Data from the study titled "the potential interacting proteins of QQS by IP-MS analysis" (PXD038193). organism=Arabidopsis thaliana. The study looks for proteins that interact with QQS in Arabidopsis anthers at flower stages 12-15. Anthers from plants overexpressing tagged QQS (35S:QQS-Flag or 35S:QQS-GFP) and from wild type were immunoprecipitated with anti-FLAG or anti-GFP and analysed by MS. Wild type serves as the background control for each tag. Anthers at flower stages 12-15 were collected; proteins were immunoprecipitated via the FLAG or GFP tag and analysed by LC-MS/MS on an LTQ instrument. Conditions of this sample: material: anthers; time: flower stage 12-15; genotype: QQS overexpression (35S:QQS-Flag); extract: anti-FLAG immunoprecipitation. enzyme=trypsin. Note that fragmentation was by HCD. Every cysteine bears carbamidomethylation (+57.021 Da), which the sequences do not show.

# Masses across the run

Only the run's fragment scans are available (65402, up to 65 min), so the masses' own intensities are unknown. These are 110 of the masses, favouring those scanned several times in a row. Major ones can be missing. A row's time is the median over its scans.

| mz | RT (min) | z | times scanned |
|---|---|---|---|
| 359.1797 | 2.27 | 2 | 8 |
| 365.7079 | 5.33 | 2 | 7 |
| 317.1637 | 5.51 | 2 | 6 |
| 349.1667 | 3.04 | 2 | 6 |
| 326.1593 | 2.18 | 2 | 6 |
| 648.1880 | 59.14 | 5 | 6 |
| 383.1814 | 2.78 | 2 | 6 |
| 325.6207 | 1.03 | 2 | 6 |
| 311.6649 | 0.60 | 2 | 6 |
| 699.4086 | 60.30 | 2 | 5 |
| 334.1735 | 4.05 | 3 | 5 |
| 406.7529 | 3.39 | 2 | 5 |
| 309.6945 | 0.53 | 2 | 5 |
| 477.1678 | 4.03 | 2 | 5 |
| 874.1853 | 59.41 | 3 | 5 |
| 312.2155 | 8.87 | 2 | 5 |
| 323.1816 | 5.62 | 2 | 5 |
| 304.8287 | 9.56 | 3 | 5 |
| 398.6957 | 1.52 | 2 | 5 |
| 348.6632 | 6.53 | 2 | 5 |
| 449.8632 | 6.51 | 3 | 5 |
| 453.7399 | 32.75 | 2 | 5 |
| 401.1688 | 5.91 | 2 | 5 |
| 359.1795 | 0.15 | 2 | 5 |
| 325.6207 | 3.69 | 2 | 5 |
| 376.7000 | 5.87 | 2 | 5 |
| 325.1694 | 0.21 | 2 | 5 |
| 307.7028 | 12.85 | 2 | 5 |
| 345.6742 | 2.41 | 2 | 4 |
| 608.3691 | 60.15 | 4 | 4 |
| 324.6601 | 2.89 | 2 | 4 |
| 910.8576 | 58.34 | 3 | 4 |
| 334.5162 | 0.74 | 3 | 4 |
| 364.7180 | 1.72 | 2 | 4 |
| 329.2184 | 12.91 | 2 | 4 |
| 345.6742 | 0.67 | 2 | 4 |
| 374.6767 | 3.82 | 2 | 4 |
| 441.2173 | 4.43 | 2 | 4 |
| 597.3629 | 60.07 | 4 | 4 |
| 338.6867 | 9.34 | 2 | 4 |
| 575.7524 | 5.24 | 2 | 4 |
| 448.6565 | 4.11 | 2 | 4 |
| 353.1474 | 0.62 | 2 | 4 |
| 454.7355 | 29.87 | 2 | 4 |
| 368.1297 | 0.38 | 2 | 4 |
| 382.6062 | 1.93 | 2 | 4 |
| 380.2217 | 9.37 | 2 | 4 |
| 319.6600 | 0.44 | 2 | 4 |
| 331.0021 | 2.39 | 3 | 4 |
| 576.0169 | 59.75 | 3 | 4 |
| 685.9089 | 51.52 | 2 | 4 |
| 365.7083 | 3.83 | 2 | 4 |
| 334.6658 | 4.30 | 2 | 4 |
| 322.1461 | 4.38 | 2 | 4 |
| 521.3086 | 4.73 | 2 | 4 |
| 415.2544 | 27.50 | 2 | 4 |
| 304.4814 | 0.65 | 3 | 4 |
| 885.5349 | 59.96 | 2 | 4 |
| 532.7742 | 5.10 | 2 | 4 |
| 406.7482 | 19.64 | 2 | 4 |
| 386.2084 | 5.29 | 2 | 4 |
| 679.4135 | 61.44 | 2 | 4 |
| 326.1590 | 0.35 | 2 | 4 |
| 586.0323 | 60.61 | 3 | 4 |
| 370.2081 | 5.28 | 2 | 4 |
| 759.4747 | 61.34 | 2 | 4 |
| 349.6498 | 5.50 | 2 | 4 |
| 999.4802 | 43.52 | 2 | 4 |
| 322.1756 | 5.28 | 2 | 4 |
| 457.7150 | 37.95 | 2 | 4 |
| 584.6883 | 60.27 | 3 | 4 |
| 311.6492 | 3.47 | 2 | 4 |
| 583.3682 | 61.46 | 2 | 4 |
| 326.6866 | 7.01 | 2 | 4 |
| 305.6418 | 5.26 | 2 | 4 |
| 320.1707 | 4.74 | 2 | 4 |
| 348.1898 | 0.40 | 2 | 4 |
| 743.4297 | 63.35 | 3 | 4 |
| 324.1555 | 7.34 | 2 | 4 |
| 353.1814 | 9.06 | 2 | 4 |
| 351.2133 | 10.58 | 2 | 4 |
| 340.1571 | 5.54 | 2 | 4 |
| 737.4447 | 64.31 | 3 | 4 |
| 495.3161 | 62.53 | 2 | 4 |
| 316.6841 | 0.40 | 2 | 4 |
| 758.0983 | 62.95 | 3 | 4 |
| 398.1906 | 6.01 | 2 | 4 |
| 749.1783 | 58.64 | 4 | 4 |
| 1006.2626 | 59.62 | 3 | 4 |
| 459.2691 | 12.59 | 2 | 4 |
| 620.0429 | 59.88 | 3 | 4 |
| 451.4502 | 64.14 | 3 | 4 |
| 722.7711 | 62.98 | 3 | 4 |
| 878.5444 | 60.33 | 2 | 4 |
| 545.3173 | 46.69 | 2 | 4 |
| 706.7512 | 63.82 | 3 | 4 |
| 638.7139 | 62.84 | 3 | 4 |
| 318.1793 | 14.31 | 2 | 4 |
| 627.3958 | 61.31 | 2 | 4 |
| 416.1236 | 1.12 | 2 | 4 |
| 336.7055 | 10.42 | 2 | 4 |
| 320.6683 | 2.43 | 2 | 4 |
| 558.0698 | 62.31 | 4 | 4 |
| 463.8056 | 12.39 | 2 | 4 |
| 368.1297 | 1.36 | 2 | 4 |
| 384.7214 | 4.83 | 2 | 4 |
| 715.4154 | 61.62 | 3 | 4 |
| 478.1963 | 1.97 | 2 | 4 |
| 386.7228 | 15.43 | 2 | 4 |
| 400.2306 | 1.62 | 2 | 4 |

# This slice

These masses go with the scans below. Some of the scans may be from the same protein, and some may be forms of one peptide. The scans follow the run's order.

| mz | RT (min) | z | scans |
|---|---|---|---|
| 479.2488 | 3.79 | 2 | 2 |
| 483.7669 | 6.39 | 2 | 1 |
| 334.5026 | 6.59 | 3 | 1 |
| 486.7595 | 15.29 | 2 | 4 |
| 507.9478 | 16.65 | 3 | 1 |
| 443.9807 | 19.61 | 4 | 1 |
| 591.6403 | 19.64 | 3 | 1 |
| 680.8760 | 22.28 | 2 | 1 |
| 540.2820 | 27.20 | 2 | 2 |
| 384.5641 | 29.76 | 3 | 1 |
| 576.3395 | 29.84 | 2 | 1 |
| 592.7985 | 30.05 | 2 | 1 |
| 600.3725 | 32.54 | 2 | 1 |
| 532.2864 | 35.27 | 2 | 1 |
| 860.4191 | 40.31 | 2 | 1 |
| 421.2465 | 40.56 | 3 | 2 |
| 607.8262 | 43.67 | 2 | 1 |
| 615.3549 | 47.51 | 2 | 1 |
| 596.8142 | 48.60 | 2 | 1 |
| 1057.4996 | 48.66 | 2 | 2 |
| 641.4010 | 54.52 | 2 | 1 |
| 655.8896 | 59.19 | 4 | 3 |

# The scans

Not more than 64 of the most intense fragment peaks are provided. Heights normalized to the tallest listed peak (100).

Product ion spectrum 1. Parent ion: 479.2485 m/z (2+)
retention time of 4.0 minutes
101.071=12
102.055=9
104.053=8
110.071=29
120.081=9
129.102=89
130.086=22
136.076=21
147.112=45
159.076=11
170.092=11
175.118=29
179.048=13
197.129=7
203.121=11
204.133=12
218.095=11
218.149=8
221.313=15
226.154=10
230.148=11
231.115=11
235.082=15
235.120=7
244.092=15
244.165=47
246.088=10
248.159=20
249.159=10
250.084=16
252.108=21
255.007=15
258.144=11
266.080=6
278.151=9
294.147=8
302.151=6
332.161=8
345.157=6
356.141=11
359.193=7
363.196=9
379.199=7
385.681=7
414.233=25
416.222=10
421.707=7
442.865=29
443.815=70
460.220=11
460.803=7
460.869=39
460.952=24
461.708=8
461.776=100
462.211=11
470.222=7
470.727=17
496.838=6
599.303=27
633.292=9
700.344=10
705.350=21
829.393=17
Peak annotations: 147.112 [y_1 +K]; 244.165 [y_2 +P]; 599.303 [y_5 +PEE]; 829.393 [y_7 +TE]; 230.148 [b_2 +KT]; 359.193 [b_3 +E]; 129.102 [y_1-H2O]; 130.086 [y_1-NH3]; 226.154 [y_2-H2O]; 102.055 [imm(E)]
Best hit: KTEPEEPK, probable
From: Nucleic acid-binding, OB-fold-like protein (At2g40660, Q93VB0)

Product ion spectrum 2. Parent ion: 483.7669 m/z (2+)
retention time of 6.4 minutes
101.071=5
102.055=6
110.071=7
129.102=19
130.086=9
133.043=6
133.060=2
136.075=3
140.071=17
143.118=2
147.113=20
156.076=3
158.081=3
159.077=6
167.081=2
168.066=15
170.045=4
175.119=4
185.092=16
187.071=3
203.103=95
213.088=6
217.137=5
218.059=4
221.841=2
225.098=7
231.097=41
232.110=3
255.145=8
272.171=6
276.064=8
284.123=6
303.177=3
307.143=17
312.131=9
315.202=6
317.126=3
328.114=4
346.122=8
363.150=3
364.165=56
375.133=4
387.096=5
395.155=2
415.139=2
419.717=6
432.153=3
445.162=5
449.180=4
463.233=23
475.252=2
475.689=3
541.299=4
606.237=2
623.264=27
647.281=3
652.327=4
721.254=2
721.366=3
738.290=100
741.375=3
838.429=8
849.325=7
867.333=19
Peak annotations: 147.113 [y_1 +K]; 315.202 [y_3 +PA]; 541.299 [y_5 +PE]; 741.375 [y_7 +AE]; 838.429 [y_8 +P]; 419.717 [y_8++]; 652.327 [b_6]; 129.102 [y_1-H2O]; 130.086 [y_1-NH3]; 475.252 [p-NH3++]; 102.055 [imm(E)]
Best hit: KPAEPEPAK, probable
From: Nucleic acid-binding, OB-fold-like protein (At2g40660, Q93VB0)
Looks chimeric with: TEDCVGCK, charge 2, m/z 484.69; its peaks: 231.097 [b_2]; 307.143 [y_2]; 346.122 [b_3]; 364.165 [y_3]; 463.233 [y_4]; 623.264 [y_5]; 738.290 [y_6]; 867.333 [y_7]

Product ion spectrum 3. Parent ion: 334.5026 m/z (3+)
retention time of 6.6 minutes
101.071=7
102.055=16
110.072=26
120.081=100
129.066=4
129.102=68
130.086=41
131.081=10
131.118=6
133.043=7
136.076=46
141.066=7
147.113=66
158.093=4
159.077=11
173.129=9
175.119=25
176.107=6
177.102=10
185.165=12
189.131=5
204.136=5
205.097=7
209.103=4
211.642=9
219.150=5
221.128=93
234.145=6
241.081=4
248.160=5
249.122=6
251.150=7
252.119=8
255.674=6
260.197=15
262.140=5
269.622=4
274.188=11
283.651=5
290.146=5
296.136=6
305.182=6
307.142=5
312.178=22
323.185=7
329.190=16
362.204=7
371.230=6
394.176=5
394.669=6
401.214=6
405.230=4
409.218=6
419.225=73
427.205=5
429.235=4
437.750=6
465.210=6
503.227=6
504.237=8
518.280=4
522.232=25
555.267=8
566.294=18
Peak annotations: 147.113 [y_1 +K]; 234.145 [y_2 +S]; 305.182 [y_3 +A]; 394.669 [y_7++]; 129.102 [y_1-H2O]; 130.086 [y_1-NH3]; 185.165 [a_2]; 102.055 [imm(E)]; 110.072 [imm(H)]; 133.043 [imm(C(cam))]
Best hit: VIGECHASK with an M+1 precursor, probable
From: ARM repeat superfamily protein (At2g26780, F4IVJ8)

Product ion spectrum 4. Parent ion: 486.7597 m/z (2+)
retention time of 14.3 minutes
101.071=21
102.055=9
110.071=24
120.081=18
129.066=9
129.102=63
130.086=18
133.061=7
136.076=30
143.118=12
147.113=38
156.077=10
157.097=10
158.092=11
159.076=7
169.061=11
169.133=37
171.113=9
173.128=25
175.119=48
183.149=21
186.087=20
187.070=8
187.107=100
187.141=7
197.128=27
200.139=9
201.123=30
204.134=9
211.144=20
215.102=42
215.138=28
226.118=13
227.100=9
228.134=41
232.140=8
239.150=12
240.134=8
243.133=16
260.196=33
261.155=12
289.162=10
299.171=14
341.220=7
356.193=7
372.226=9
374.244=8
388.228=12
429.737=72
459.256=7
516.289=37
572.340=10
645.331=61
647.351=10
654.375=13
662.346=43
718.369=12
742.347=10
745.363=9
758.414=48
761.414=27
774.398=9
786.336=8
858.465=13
Peak annotations: 175.119 [y_1 +R]; 289.162 [y_2 +N]; 388.228 [y_3 +V]; 516.289 [y_4 +Q]; 645.331 [y_5 +E]; 758.414 [y_6 +I]; 215.102 [b_2 +DV]; 158.092 [y_1-NH3]; 187.107 [a_2]; 101.071 [imm(Q)]; 102.055 [imm(E)]
Best hit: DVIEQVNR, secure
From: ATPase GET3A (GET3A, Q949M9)

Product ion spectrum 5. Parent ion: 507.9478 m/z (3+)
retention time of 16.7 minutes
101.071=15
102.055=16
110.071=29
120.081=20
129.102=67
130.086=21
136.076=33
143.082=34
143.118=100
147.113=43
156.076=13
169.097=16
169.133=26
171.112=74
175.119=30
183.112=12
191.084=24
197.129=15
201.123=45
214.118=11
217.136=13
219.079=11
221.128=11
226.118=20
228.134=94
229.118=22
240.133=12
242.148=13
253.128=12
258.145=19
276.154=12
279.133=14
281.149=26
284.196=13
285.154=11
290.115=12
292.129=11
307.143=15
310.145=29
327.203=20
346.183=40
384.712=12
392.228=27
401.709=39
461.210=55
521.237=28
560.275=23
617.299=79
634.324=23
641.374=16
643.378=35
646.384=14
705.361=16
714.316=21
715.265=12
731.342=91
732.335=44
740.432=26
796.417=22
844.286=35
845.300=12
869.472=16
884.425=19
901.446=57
Peak annotations: 147.113 [y_1 +K]; 643.378 [y_6]; 197.129 [b_2 +PV]; 129.102 [y_1-H2O]; 130.086 [y_1-NH3]; 201.123 [y_4-NH3++]; 634.324 [b_6-H2O]; 169.133 [a_2]; 101.071 [imm(Q)]
Best hit: PVDKPDVQPQLGTK, uncertain
From: Nucleic acid-binding, OB-fold-like protein (At2g40660, Q93VB0), if the peptide is right

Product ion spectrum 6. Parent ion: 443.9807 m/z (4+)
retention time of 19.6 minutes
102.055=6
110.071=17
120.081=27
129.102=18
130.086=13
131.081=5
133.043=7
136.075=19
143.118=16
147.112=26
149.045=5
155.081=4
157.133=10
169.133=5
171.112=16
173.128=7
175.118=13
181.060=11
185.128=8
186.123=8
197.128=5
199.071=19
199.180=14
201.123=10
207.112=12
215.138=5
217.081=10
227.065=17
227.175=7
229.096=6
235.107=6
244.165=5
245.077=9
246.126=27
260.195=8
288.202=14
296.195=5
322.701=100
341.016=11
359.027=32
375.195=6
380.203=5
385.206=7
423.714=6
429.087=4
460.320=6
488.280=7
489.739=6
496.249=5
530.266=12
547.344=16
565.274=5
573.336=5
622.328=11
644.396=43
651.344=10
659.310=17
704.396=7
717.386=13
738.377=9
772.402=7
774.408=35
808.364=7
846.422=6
Peak annotations: 147.112 [y_1 +K]; 808.364 [y_7]; 489.739 [y_9++ +GL]; 496.249 [b_5]; 129.102 [y_1-H2O]; 130.086 [y_1-NH3]; 565.274 [b_6-H2O]; 131.081 [a_2]; 244.165 [a_3]; 102.055 [imm(E)]; 110.071 [imm(H)]
Best hit: SALHSSVLGLSDSDKEK, favoured
From: Nucleic acid-binding, OB-fold-like protein (At2g40660, Q93VB0), if the peptide is right

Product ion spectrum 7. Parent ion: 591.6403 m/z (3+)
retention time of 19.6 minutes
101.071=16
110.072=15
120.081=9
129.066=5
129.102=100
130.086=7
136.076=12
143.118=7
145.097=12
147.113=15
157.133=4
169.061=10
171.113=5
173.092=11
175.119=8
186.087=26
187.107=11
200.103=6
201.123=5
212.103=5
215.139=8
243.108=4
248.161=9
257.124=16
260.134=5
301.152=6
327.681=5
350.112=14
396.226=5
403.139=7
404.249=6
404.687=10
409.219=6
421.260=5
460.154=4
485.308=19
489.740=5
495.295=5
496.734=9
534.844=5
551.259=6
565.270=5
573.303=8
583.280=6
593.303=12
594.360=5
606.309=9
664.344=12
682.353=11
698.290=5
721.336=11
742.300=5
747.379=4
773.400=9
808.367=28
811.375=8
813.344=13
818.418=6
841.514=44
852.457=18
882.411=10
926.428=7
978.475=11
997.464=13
Peak annotations: 147.113 [y_1 +K]; 404.249 [y_3 +KE]; 606.309 [y_5 +SD]; 721.336 [y_6 +D]; 808.367 [y_7 +S]; 404.687 [y_7++]; 978.475 [y_9 +GL]; 489.740 [y_9++]; 409.219 [b_4]; 583.280 [b_6 +SS]; 682.353 [b_7 +V]; 852.457 [b_9 +LG]; 129.102 [y_1-H2O]; 130.086 [y_1-NH3]; 565.270 [b_6-H2O]; 664.344 [b_7-H2O]; 110.072 [imm(H)]
Best hit: SALHSSVLGLSDSDKEK, secure
From: Nucleic acid-binding, OB-fold-like protein (At2g40660, Q93VB0)

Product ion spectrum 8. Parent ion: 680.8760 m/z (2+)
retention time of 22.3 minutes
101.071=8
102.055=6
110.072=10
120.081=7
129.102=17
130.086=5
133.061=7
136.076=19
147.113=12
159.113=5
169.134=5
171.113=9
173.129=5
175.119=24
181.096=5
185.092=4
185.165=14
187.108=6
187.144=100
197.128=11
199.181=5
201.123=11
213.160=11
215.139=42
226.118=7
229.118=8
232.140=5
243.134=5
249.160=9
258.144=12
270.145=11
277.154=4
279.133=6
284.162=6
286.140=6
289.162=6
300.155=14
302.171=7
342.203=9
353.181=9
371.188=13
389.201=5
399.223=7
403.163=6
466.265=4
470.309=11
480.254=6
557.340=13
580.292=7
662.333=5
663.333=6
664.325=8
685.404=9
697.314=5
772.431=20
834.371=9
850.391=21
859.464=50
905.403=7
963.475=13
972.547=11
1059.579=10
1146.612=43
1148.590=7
Peak annotations: 175.119 [y_1 +R]; 470.309 [y_4 +PVV]; 557.340 [y_5 +S]; 685.404 [y_6 +Q]; 772.431 [y_7 +S]; 859.464 [y_8 +S]; 972.547 [y_9 +L]; 1059.579 [y_10 +S]; 1146.612 [y_11 +S]; 215.139 [b_2 +TI]; 302.171 [b_3 +S]; 389.201 [b_4 +S]; 197.128 [b_2-H2O]; 284.162 [b_3-H2O]; 187.144 [a_2]; 173.129 [IS-CO internal]; 185.092 [SP internal]; 201.123 [IS internal]; 101.071 [imm(Q)]
Best hit: TISSLSSQSPVVR, secure
From: ARM repeat superfamily protein (At2g26780, F4IVJ8)

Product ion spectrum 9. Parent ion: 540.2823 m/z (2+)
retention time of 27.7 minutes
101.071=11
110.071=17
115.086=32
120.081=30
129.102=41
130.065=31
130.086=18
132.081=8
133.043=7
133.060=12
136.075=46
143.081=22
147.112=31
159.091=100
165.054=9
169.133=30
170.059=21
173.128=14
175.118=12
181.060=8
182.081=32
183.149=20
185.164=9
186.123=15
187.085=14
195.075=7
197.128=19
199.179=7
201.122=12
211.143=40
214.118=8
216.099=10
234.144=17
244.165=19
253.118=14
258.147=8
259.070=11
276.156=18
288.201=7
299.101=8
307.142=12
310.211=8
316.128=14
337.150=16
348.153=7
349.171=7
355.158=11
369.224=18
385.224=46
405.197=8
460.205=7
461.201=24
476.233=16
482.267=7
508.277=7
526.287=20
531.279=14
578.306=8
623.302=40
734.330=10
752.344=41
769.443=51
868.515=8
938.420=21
Peak annotations: 147.112 [y_1 +K]; 307.142 [y_2 +C]; 578.306 [y_5 +SAL]; 129.102 [y_1-H2O]; 130.086 [y_1-NH3]; 259.070 [b_2-NH3]; 101.071 [a_1]; 531.279 [p-H2O++]; 133.043 [imm(C(cam))]
Best hit: QM[Oxidation]ILSALCK, uncertain
From: Nucleic acid-binding, OB-fold-like protein (At2g40660, Q93VB0), if the peptide is right
Looks chimeric with: AAWEFAEEK, charge 2, m/z 540.75; its peaks: 143.081 [b_2]; 276.156 [y_2]; 405.197 [y_3]; 476.233 [y_4]; 623.302 [y_5]; 752.344 [y_6]; 938.420 [y_7]

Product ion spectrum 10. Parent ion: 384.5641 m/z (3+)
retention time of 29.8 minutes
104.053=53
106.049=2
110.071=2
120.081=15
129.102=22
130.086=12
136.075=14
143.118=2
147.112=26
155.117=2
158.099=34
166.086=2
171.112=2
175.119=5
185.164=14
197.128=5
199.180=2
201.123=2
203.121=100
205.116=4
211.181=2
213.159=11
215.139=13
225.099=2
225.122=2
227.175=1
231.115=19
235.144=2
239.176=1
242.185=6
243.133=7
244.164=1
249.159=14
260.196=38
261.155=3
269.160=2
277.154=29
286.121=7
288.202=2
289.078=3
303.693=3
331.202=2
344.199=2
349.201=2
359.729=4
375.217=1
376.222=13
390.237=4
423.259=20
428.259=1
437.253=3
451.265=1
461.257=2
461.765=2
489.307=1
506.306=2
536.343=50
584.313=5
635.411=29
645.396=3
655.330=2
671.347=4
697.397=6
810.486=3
Peak annotations: 147.112 [y_1 +K]; 261.155 [y_2 +N]; 584.313 [y_5 +SHV]; 697.397 [y_6 +L]; 349.201 [y_6++]; 810.486 [y_7 +I]; 213.159 [b_2 +VL]; 129.102 [y_1-H2O]; 130.086 [y_1-NH3]; 461.257 [y_8-H2O++]; 185.164 [a_2]; 110.071 [imm(H)]
Best hit: VLEILSHVNK, probable
From: ARM repeat superfamily protein (At2g26780, F4IVJ8)

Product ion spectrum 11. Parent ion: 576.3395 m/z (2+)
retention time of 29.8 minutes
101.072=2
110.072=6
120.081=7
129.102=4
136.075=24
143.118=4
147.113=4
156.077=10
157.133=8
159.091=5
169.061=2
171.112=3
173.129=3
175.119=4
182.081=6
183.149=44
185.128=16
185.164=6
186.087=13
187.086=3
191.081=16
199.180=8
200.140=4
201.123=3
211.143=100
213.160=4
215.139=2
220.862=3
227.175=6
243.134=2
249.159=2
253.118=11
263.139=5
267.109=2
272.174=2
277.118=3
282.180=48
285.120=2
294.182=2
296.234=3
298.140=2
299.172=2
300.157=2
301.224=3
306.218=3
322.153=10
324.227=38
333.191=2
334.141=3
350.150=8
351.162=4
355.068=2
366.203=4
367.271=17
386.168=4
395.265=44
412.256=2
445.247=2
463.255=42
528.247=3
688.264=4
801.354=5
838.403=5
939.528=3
Peak annotations: 147.113 [y_1 +K]; 939.528 [y_8]; 213.160 [b_2 +VL]; 129.102 [y_1-H2O]; 185.164 [a_2]; 110.072 [imm(H)]
Best hit: VLEILSHVNK, outside chance
From: ARM repeat superfamily protein (At2g26780, F4IVJ8), if the peptide is right

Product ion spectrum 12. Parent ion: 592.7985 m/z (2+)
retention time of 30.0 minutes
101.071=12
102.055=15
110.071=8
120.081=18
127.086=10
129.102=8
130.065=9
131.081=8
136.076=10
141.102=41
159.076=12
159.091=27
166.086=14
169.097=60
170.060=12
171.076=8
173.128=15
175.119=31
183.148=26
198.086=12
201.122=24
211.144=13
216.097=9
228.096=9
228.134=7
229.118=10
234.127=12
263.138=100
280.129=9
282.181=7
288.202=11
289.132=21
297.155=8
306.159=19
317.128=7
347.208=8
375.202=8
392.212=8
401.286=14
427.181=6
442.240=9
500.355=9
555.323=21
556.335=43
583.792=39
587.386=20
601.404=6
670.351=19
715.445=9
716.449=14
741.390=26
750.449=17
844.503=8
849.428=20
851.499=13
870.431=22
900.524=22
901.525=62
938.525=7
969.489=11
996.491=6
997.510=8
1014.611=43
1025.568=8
Peak annotations: none made
Best hit: unidentified
Some peaks fit a peptide that may have been co-isolated: ASSSTYSVLLR, charge 2, m/z 592.32; its peaks: 159.076 [b_2]; 175.119 [y_1]; 288.202 [y_2]; 401.286 [y_3]; 500.355 [y_4]; 587.386 [y_5]; 750.449 [y_6]; 851.499 [y_7]; 938.525 [y_8]; 1025.568 [y_9]

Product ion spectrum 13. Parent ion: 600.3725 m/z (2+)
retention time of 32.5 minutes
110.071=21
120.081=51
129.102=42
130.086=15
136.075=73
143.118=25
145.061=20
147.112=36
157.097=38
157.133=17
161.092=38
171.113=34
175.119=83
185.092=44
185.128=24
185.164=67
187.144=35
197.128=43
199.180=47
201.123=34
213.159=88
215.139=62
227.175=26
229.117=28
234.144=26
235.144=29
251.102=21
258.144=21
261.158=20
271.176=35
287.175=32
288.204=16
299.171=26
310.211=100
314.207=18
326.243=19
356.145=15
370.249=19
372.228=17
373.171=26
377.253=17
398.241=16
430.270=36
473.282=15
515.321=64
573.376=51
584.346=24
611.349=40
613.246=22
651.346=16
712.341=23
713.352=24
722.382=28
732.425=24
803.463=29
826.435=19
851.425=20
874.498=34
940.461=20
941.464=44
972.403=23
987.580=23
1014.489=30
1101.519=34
Peak annotations: 147.112 [y_1 +K]; 732.425 [y_8]; 803.463 [y_9 +A]; 874.498 [y_10 +A]; 987.580 [y_11 +L]; 213.159 [b_2 +VL]; 326.243 [b_3 +L]; 129.102 [y_1-H2O]; 130.086 [y_1-NH3]; 314.207 [y_3-NH3]; 185.164 [a_2]
Best hit: VLLAASGSVAAIK, probable
From: Phosphopantothenoylcysteine decarboxylase (HAL3A, Q9SWE5)

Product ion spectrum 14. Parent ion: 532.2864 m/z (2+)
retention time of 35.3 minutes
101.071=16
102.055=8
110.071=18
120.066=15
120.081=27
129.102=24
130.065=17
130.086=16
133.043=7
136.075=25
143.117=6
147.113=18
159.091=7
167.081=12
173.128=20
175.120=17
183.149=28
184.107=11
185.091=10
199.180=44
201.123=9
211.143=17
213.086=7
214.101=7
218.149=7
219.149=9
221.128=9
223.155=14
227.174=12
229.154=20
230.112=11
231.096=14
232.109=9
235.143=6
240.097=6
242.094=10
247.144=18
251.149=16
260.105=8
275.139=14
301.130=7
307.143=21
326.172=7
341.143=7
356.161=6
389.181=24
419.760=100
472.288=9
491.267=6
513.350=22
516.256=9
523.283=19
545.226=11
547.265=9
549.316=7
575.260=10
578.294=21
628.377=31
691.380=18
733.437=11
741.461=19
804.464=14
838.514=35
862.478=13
Peak annotations: 147.113 [y_1 +K]; 307.143 [y_2 +C]; 491.267 [y_4 +AL]; 578.294 [y_5 +S]; 691.380 [y_6 +L]; 804.464 [y_7 +I]; 260.105 [b_2 +QM]; 129.102 [y_1-H2O]; 130.086 [y_1-NH3]; 242.094 [b_2-H2O]; 356.161 [b_3-NH3]; 101.071 [a_1]; 232.109 [a_2]; 523.283 [p-H2O++]; 133.043 [imm(C(cam))]
Best hit: QMILSALCK, secure
From: Nucleic acid-binding, OB-fold-like protein (At2g40660, Q93VB0)

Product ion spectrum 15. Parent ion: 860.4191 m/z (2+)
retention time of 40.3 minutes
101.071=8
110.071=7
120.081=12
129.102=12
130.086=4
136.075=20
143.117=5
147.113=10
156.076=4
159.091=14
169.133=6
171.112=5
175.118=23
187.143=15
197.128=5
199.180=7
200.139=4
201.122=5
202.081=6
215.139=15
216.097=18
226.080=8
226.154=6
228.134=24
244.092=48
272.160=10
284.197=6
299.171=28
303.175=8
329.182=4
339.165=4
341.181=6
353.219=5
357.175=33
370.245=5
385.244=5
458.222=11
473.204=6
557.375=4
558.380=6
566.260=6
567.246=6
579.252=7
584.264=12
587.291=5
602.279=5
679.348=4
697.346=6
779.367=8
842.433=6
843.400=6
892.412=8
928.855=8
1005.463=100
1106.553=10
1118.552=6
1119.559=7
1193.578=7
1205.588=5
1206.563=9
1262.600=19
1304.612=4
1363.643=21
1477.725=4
Peak annotations: 175.118 [y_1 +R]; 579.252 [y_5]; 779.367 [y_7 +SI]; 1005.463 [y_9 +PE]; 1118.552 [y_10 +I]; 1205.588 [y_11 +S]; 1262.600 [y_12 +G]; 1363.643 [y_13 +T]; 244.092 [b_2 +NE]; 357.175 [b_3 +L]; 458.222 [b_4 +T]; 602.279 [b_6 +GS]; 226.080 [b_2-H2O]; 339.165 [b_3-H2O]; 584.264 [b_6-H2O]; 697.346 [b_7-H2O]; 216.097 [a_2]; 329.182 [a_3]; 187.143 [LT-CO internal]; 197.128 [LT-H2O internal]; 201.122 [SI internal]; 215.139 [LT internal]; 272.160 [LTG internal]; 1119.559 [y_10 isotope]
Best hit: NELTGSIPESISGMER, secure
From: DNA damage-repair/toleration protein DRT100 (DRT100, Q00874)

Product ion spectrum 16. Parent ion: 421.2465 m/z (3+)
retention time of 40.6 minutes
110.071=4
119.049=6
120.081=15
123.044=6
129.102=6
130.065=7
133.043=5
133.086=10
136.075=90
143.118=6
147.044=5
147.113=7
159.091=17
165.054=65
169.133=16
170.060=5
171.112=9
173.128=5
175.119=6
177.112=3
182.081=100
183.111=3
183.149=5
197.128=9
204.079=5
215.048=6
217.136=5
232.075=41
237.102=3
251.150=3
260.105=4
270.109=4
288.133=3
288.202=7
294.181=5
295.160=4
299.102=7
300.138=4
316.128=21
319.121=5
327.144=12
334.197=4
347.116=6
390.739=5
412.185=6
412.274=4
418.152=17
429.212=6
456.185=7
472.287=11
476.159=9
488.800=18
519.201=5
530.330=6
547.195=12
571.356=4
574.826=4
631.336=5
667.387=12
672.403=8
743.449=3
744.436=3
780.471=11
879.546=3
Peak annotations: 175.119 [y_1 +R]; 288.202 [y_2 +L]; 530.330 [y_4 +IE]; 667.387 [y_5 +H]; 334.197 [y_5++]; 780.471 [y_6 +L]; 390.739 [y_6++]; 879.546 [y_7 +V]; 488.800 [y_8++ +P]; 574.826 [y_10++ +GD]; 171.112 [b_2 +IG]; 143.118 [a_2]; 110.071 [imm(H)]
Best hit: IGDPVLHIELR, probable
From: Phosphopantothenoylcysteine decarboxylase (HAL3A, Q9SWE5) (or a close relative)

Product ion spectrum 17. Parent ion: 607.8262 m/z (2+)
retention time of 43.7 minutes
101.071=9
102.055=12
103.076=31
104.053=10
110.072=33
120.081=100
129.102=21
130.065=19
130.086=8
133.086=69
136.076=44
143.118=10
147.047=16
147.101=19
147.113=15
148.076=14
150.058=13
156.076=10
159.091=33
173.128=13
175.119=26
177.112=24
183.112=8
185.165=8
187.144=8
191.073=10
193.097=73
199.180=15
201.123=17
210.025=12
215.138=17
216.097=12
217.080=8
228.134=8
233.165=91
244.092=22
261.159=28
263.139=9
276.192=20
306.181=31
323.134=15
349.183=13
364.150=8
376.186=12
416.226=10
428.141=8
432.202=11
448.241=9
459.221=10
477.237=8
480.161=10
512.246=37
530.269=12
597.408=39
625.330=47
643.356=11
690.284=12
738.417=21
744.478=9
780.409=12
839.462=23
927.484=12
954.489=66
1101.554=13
Peak annotations: 175.119 [y_1 +R]; 349.183 [y_3 +SS]; 512.246 [y_4 +Y]; 625.330 [y_5 +L]; 738.417 [y_6 +L]; 839.462 [y_7 +T]; 954.489 [y_8 +D]; 1101.554 [y_9 +F]; 261.159 [b_2 +LF]; 376.186 [b_3 +D]; 477.237 [b_4 +T]; 459.221 [b_4-H2O]; 233.165 [a_2]; 364.150 [FDT internal]; 120.081 [imm(F)]; 136.076 [imm(Y)]
Best hit: LFDTLLYSSR, secure
From: ARM repeat superfamily protein (At2g26780, F4IVJ8)

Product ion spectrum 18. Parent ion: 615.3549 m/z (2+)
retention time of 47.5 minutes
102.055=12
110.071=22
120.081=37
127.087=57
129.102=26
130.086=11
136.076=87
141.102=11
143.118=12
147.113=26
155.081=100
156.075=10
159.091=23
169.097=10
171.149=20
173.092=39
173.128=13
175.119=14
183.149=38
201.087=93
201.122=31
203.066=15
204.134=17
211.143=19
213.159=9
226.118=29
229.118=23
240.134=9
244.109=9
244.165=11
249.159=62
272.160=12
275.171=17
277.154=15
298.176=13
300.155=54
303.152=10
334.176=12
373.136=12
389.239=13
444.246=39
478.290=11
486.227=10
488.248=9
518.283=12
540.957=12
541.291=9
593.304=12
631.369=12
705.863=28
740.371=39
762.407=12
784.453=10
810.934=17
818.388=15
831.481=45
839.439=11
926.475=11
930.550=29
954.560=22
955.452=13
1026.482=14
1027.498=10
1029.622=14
Peak annotations: 147.113 [y_1 +K]; 389.239 [y_3 +LE]; 518.283 [y_4 +E]; 631.369 [y_5 +L]; 831.481 [y_7 +SL]; 930.550 [y_8 +V]; 1029.622 [y_9 +V]; 201.087 [b_2 +AE]; 300.155 [b_3 +V]; 954.560 [b_9]; 129.102 [y_1-H2O]; 130.086 [y_1-NH3]; 173.092 [a_2]; 272.160 [a_3]; 102.055 [imm(E)]
Best hit: AEVVSLLELEK, secure
From: ARM repeat superfamily protein (At2g26780, F4IVJ8)
Looks chimeric with: GPAPLSLALAHADIDEAGK, charge 3, m/z 616.00; its peaks: 155.081 [b_2]; 204.134 [y_2]; 226.118 [b_3]; 275.171 [y_3]; 818.388 [y_8]; 955.452 [y_9]; 1026.482 [y_10]

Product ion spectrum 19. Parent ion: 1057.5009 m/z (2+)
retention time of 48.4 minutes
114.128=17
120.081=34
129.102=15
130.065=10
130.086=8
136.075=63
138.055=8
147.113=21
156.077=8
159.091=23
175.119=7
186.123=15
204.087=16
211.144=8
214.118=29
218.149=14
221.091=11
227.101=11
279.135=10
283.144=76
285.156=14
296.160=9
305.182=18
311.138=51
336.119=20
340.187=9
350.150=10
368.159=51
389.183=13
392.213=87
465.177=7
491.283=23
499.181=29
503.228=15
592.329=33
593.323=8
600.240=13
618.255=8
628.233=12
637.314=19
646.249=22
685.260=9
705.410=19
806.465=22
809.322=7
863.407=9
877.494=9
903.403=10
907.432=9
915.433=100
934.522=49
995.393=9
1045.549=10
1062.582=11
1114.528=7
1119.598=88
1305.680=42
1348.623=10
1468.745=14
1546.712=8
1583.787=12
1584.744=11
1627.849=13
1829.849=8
Peak annotations: none made
Best hit: no confident match

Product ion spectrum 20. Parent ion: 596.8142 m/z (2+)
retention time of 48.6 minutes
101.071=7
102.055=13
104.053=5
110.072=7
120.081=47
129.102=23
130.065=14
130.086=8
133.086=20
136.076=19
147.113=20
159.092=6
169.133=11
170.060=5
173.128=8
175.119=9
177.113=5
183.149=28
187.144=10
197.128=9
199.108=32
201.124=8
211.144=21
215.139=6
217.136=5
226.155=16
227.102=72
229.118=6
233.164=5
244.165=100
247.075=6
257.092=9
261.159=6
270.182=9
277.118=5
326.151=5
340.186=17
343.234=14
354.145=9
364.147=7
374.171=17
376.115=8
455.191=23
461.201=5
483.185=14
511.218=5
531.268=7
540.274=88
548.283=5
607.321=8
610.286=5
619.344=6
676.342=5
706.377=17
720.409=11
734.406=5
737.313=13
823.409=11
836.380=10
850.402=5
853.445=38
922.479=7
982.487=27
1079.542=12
Peak annotations: 147.113 [y_1 +K]; 244.165 [y_2 +P]; 343.234 [y_3 +V]; 619.344 [y_5 +FE]; 706.377 [y_6 +S]; 853.445 [y_7 +F]; 982.487 [y_8 +E]; 1079.542 [y_9 +P]; 540.274 [y_9++]; 211.144 [b_2 +LP]; 340.186 [b_3 +E]; 850.402 [b_7]; 129.102 [y_1-H2O]; 130.086 [y_1-NH3]; 226.155 [y_2-H2O]; 531.268 [y_9-H2O++]; 183.149 [a_2]; 169.133 [VP-CO internal]; 197.128 [VP internal]; 199.108 [PE-CO internal]; 201.124 [EV-CO internal]; 227.102 [PE internal]; 229.118 [EV internal]; 277.118 [EF internal]; 364.147 [EFS internal]; 374.171 [PEF internal]; 461.201 [PEFS internal]; 511.218 [EFSF internal]; 737.313 [PEFSFE internal]; 102.055 [imm(E)]; 120.081 [imm(F)]
Best hit: LPEFSFEVPK, secure
From: Nucleic acid-binding, OB-fold-like protein (At2g40660, Q93VB0)

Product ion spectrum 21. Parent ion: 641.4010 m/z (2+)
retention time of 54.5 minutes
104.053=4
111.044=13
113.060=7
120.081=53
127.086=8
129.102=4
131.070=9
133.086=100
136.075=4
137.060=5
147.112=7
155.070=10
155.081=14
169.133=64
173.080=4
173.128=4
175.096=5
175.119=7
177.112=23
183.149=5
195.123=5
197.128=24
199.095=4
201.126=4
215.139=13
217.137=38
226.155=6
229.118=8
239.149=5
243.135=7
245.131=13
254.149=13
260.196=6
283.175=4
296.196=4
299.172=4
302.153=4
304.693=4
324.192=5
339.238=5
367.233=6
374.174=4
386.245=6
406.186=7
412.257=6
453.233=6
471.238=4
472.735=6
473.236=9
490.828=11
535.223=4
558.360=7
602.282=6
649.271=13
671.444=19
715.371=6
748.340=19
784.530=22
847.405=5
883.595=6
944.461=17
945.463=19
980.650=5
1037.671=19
Peak annotations: 147.112 [y_1 +K]; 260.196 [y_2 +L]; 558.360 [y_5 +NAI]; 671.444 [y_6 +L]; 784.530 [y_7 +I]; 883.595 [y_8 +V]; 980.650 [y_9 +P]; 490.828 [y_9++]; 1037.671 [y_10 +G]; 245.131 [b_2 +LM]; 302.153 [b_3 +G]; 129.102 [y_1-H2O]; 217.137 [a_2]; 254.149 [GPV internal]; 299.172 [LNA internal]; 367.233 [GPVI internal]; 412.257 [ILNA internal]; 104.053 [imm(M)]
Best hit: LMGPVILNAILK, secure
From: ARM repeat superfamily protein (At2g26780, F4IVJ8)
Looks chimeric with: EIVEMILFPVVNEACR, charge 3, m/z 640.33; its peaks: 175.119 [y_1]; 243.135 [b_2]; 406.186 [y_3]; 602.282 [b_5]; 649.271 [y_5]; 715.371 [b_6]; 748.340 [y_6]; 847.405 [y_7]; 944.461 [y_8]

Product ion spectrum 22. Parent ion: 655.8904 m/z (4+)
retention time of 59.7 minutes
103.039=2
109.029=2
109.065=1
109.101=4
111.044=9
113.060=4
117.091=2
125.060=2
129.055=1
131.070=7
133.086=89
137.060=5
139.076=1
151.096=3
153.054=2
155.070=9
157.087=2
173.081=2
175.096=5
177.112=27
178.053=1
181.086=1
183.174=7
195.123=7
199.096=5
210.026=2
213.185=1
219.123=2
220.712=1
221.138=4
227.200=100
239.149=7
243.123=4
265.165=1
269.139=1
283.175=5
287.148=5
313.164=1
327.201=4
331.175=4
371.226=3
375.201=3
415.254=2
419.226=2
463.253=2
Peak annotations: none made
Best hit: unknown

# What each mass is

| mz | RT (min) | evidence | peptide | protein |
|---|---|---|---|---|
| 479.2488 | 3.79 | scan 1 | KTEPEEPK | Nucleic acid-binding, OB-fold-like protein (Q93VB0) |
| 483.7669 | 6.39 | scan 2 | KPAEPEPAK | Nucleic acid-binding, OB-fold-like protein (Q93VB0) |
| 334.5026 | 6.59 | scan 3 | VIGECHASK with an M+1 precursor | ARM repeat superfamily protein (F4IVJ8) |
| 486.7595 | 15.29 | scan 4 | DVIEQVNR | GET3A |
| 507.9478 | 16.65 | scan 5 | PVDKPDVQPQLGTK (only a guess) | Nucleic acid-binding, OB-fold-like protein (Q93VB0), if the peptide is right |
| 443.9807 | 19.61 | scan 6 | SALHSSVLGLSDSDKEK (uncertain) | Nucleic acid-binding, OB-fold-like protein (Q93VB0), if the peptide is right |
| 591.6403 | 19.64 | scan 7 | SALHSSVLGLSDSDKEK | Nucleic acid-binding, OB-fold-like protein (Q93VB0) |
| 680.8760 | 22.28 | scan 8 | TISSLSSQSPVVR | ARM repeat superfamily protein (F4IVJ8) |
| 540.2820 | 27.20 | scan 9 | QM[Oxidation]ILSALCK (uncertain) | Nucleic acid-binding, OB-fold-like protein (Q93VB0), if the peptide is right |
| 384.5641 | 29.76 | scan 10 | VLEILSHVNK | ARM repeat superfamily protein (F4IVJ8) |
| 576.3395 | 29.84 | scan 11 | VLEILSHVNK (only a guess) | ARM repeat superfamily protein (F4IVJ8), if the peptide is right |
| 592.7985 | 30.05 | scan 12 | no label | - |
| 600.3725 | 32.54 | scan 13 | VLLAASGSVAAIK | HAL3A |
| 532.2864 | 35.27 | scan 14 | QMILSALCK | Nucleic acid-binding, OB-fold-like protein (Q93VB0) |
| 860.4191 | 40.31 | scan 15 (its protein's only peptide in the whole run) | NELTGSIPESISGMER | DRT100 (rests on one peptide) |
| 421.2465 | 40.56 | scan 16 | IGDPVLHIELR | HAL3A (or a close relative) |
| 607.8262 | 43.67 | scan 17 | LFDTLLYSSR | ARM repeat superfamily protein (F4IVJ8) |
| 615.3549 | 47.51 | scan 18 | AEVVSLLELEK | ARM repeat superfamily protein (F4IVJ8) |
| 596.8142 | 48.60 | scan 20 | LPEFSFEVPK | Nucleic acid-binding, OB-fold-like protein (Q93VB0) |
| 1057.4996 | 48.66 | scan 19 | no label | - |
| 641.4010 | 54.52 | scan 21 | LMGPVILNAILK | ARM repeat superfamily protein (F4IVJ8) |
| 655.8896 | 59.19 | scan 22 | no label | - |

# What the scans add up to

- Scans 1, 2, 7, 14 and 20: 5 peptides of Nucleic acid-binding, OB-fold-like protein (At2g40660, Q93VB0). These scans cover residues 7-15, 105-121, 149-158, 192-199 and 214-222 of its 389 residues. Scans 5, 6 and 9 may belong here too.
- Scans 3, 8, 10, 17, 18 and 21: 6 peptides of ARM repeat superfamily protein (At2g26780, F4IVJ8). These scans cover residues 48-60, 63-72, 149-157, 368-379, 917-926 and 1794-1804 of its 1826 residues. Scan 11 may belong here too.
- Scans 13 and 16: 2 peptides of Phosphopantothenoylcysteine decarboxylase (HAL3A, Q9SWE5). These scans cover residues 22-34 and 84-94 of its 209 residues. 1 of the peptides could also come from a close relative.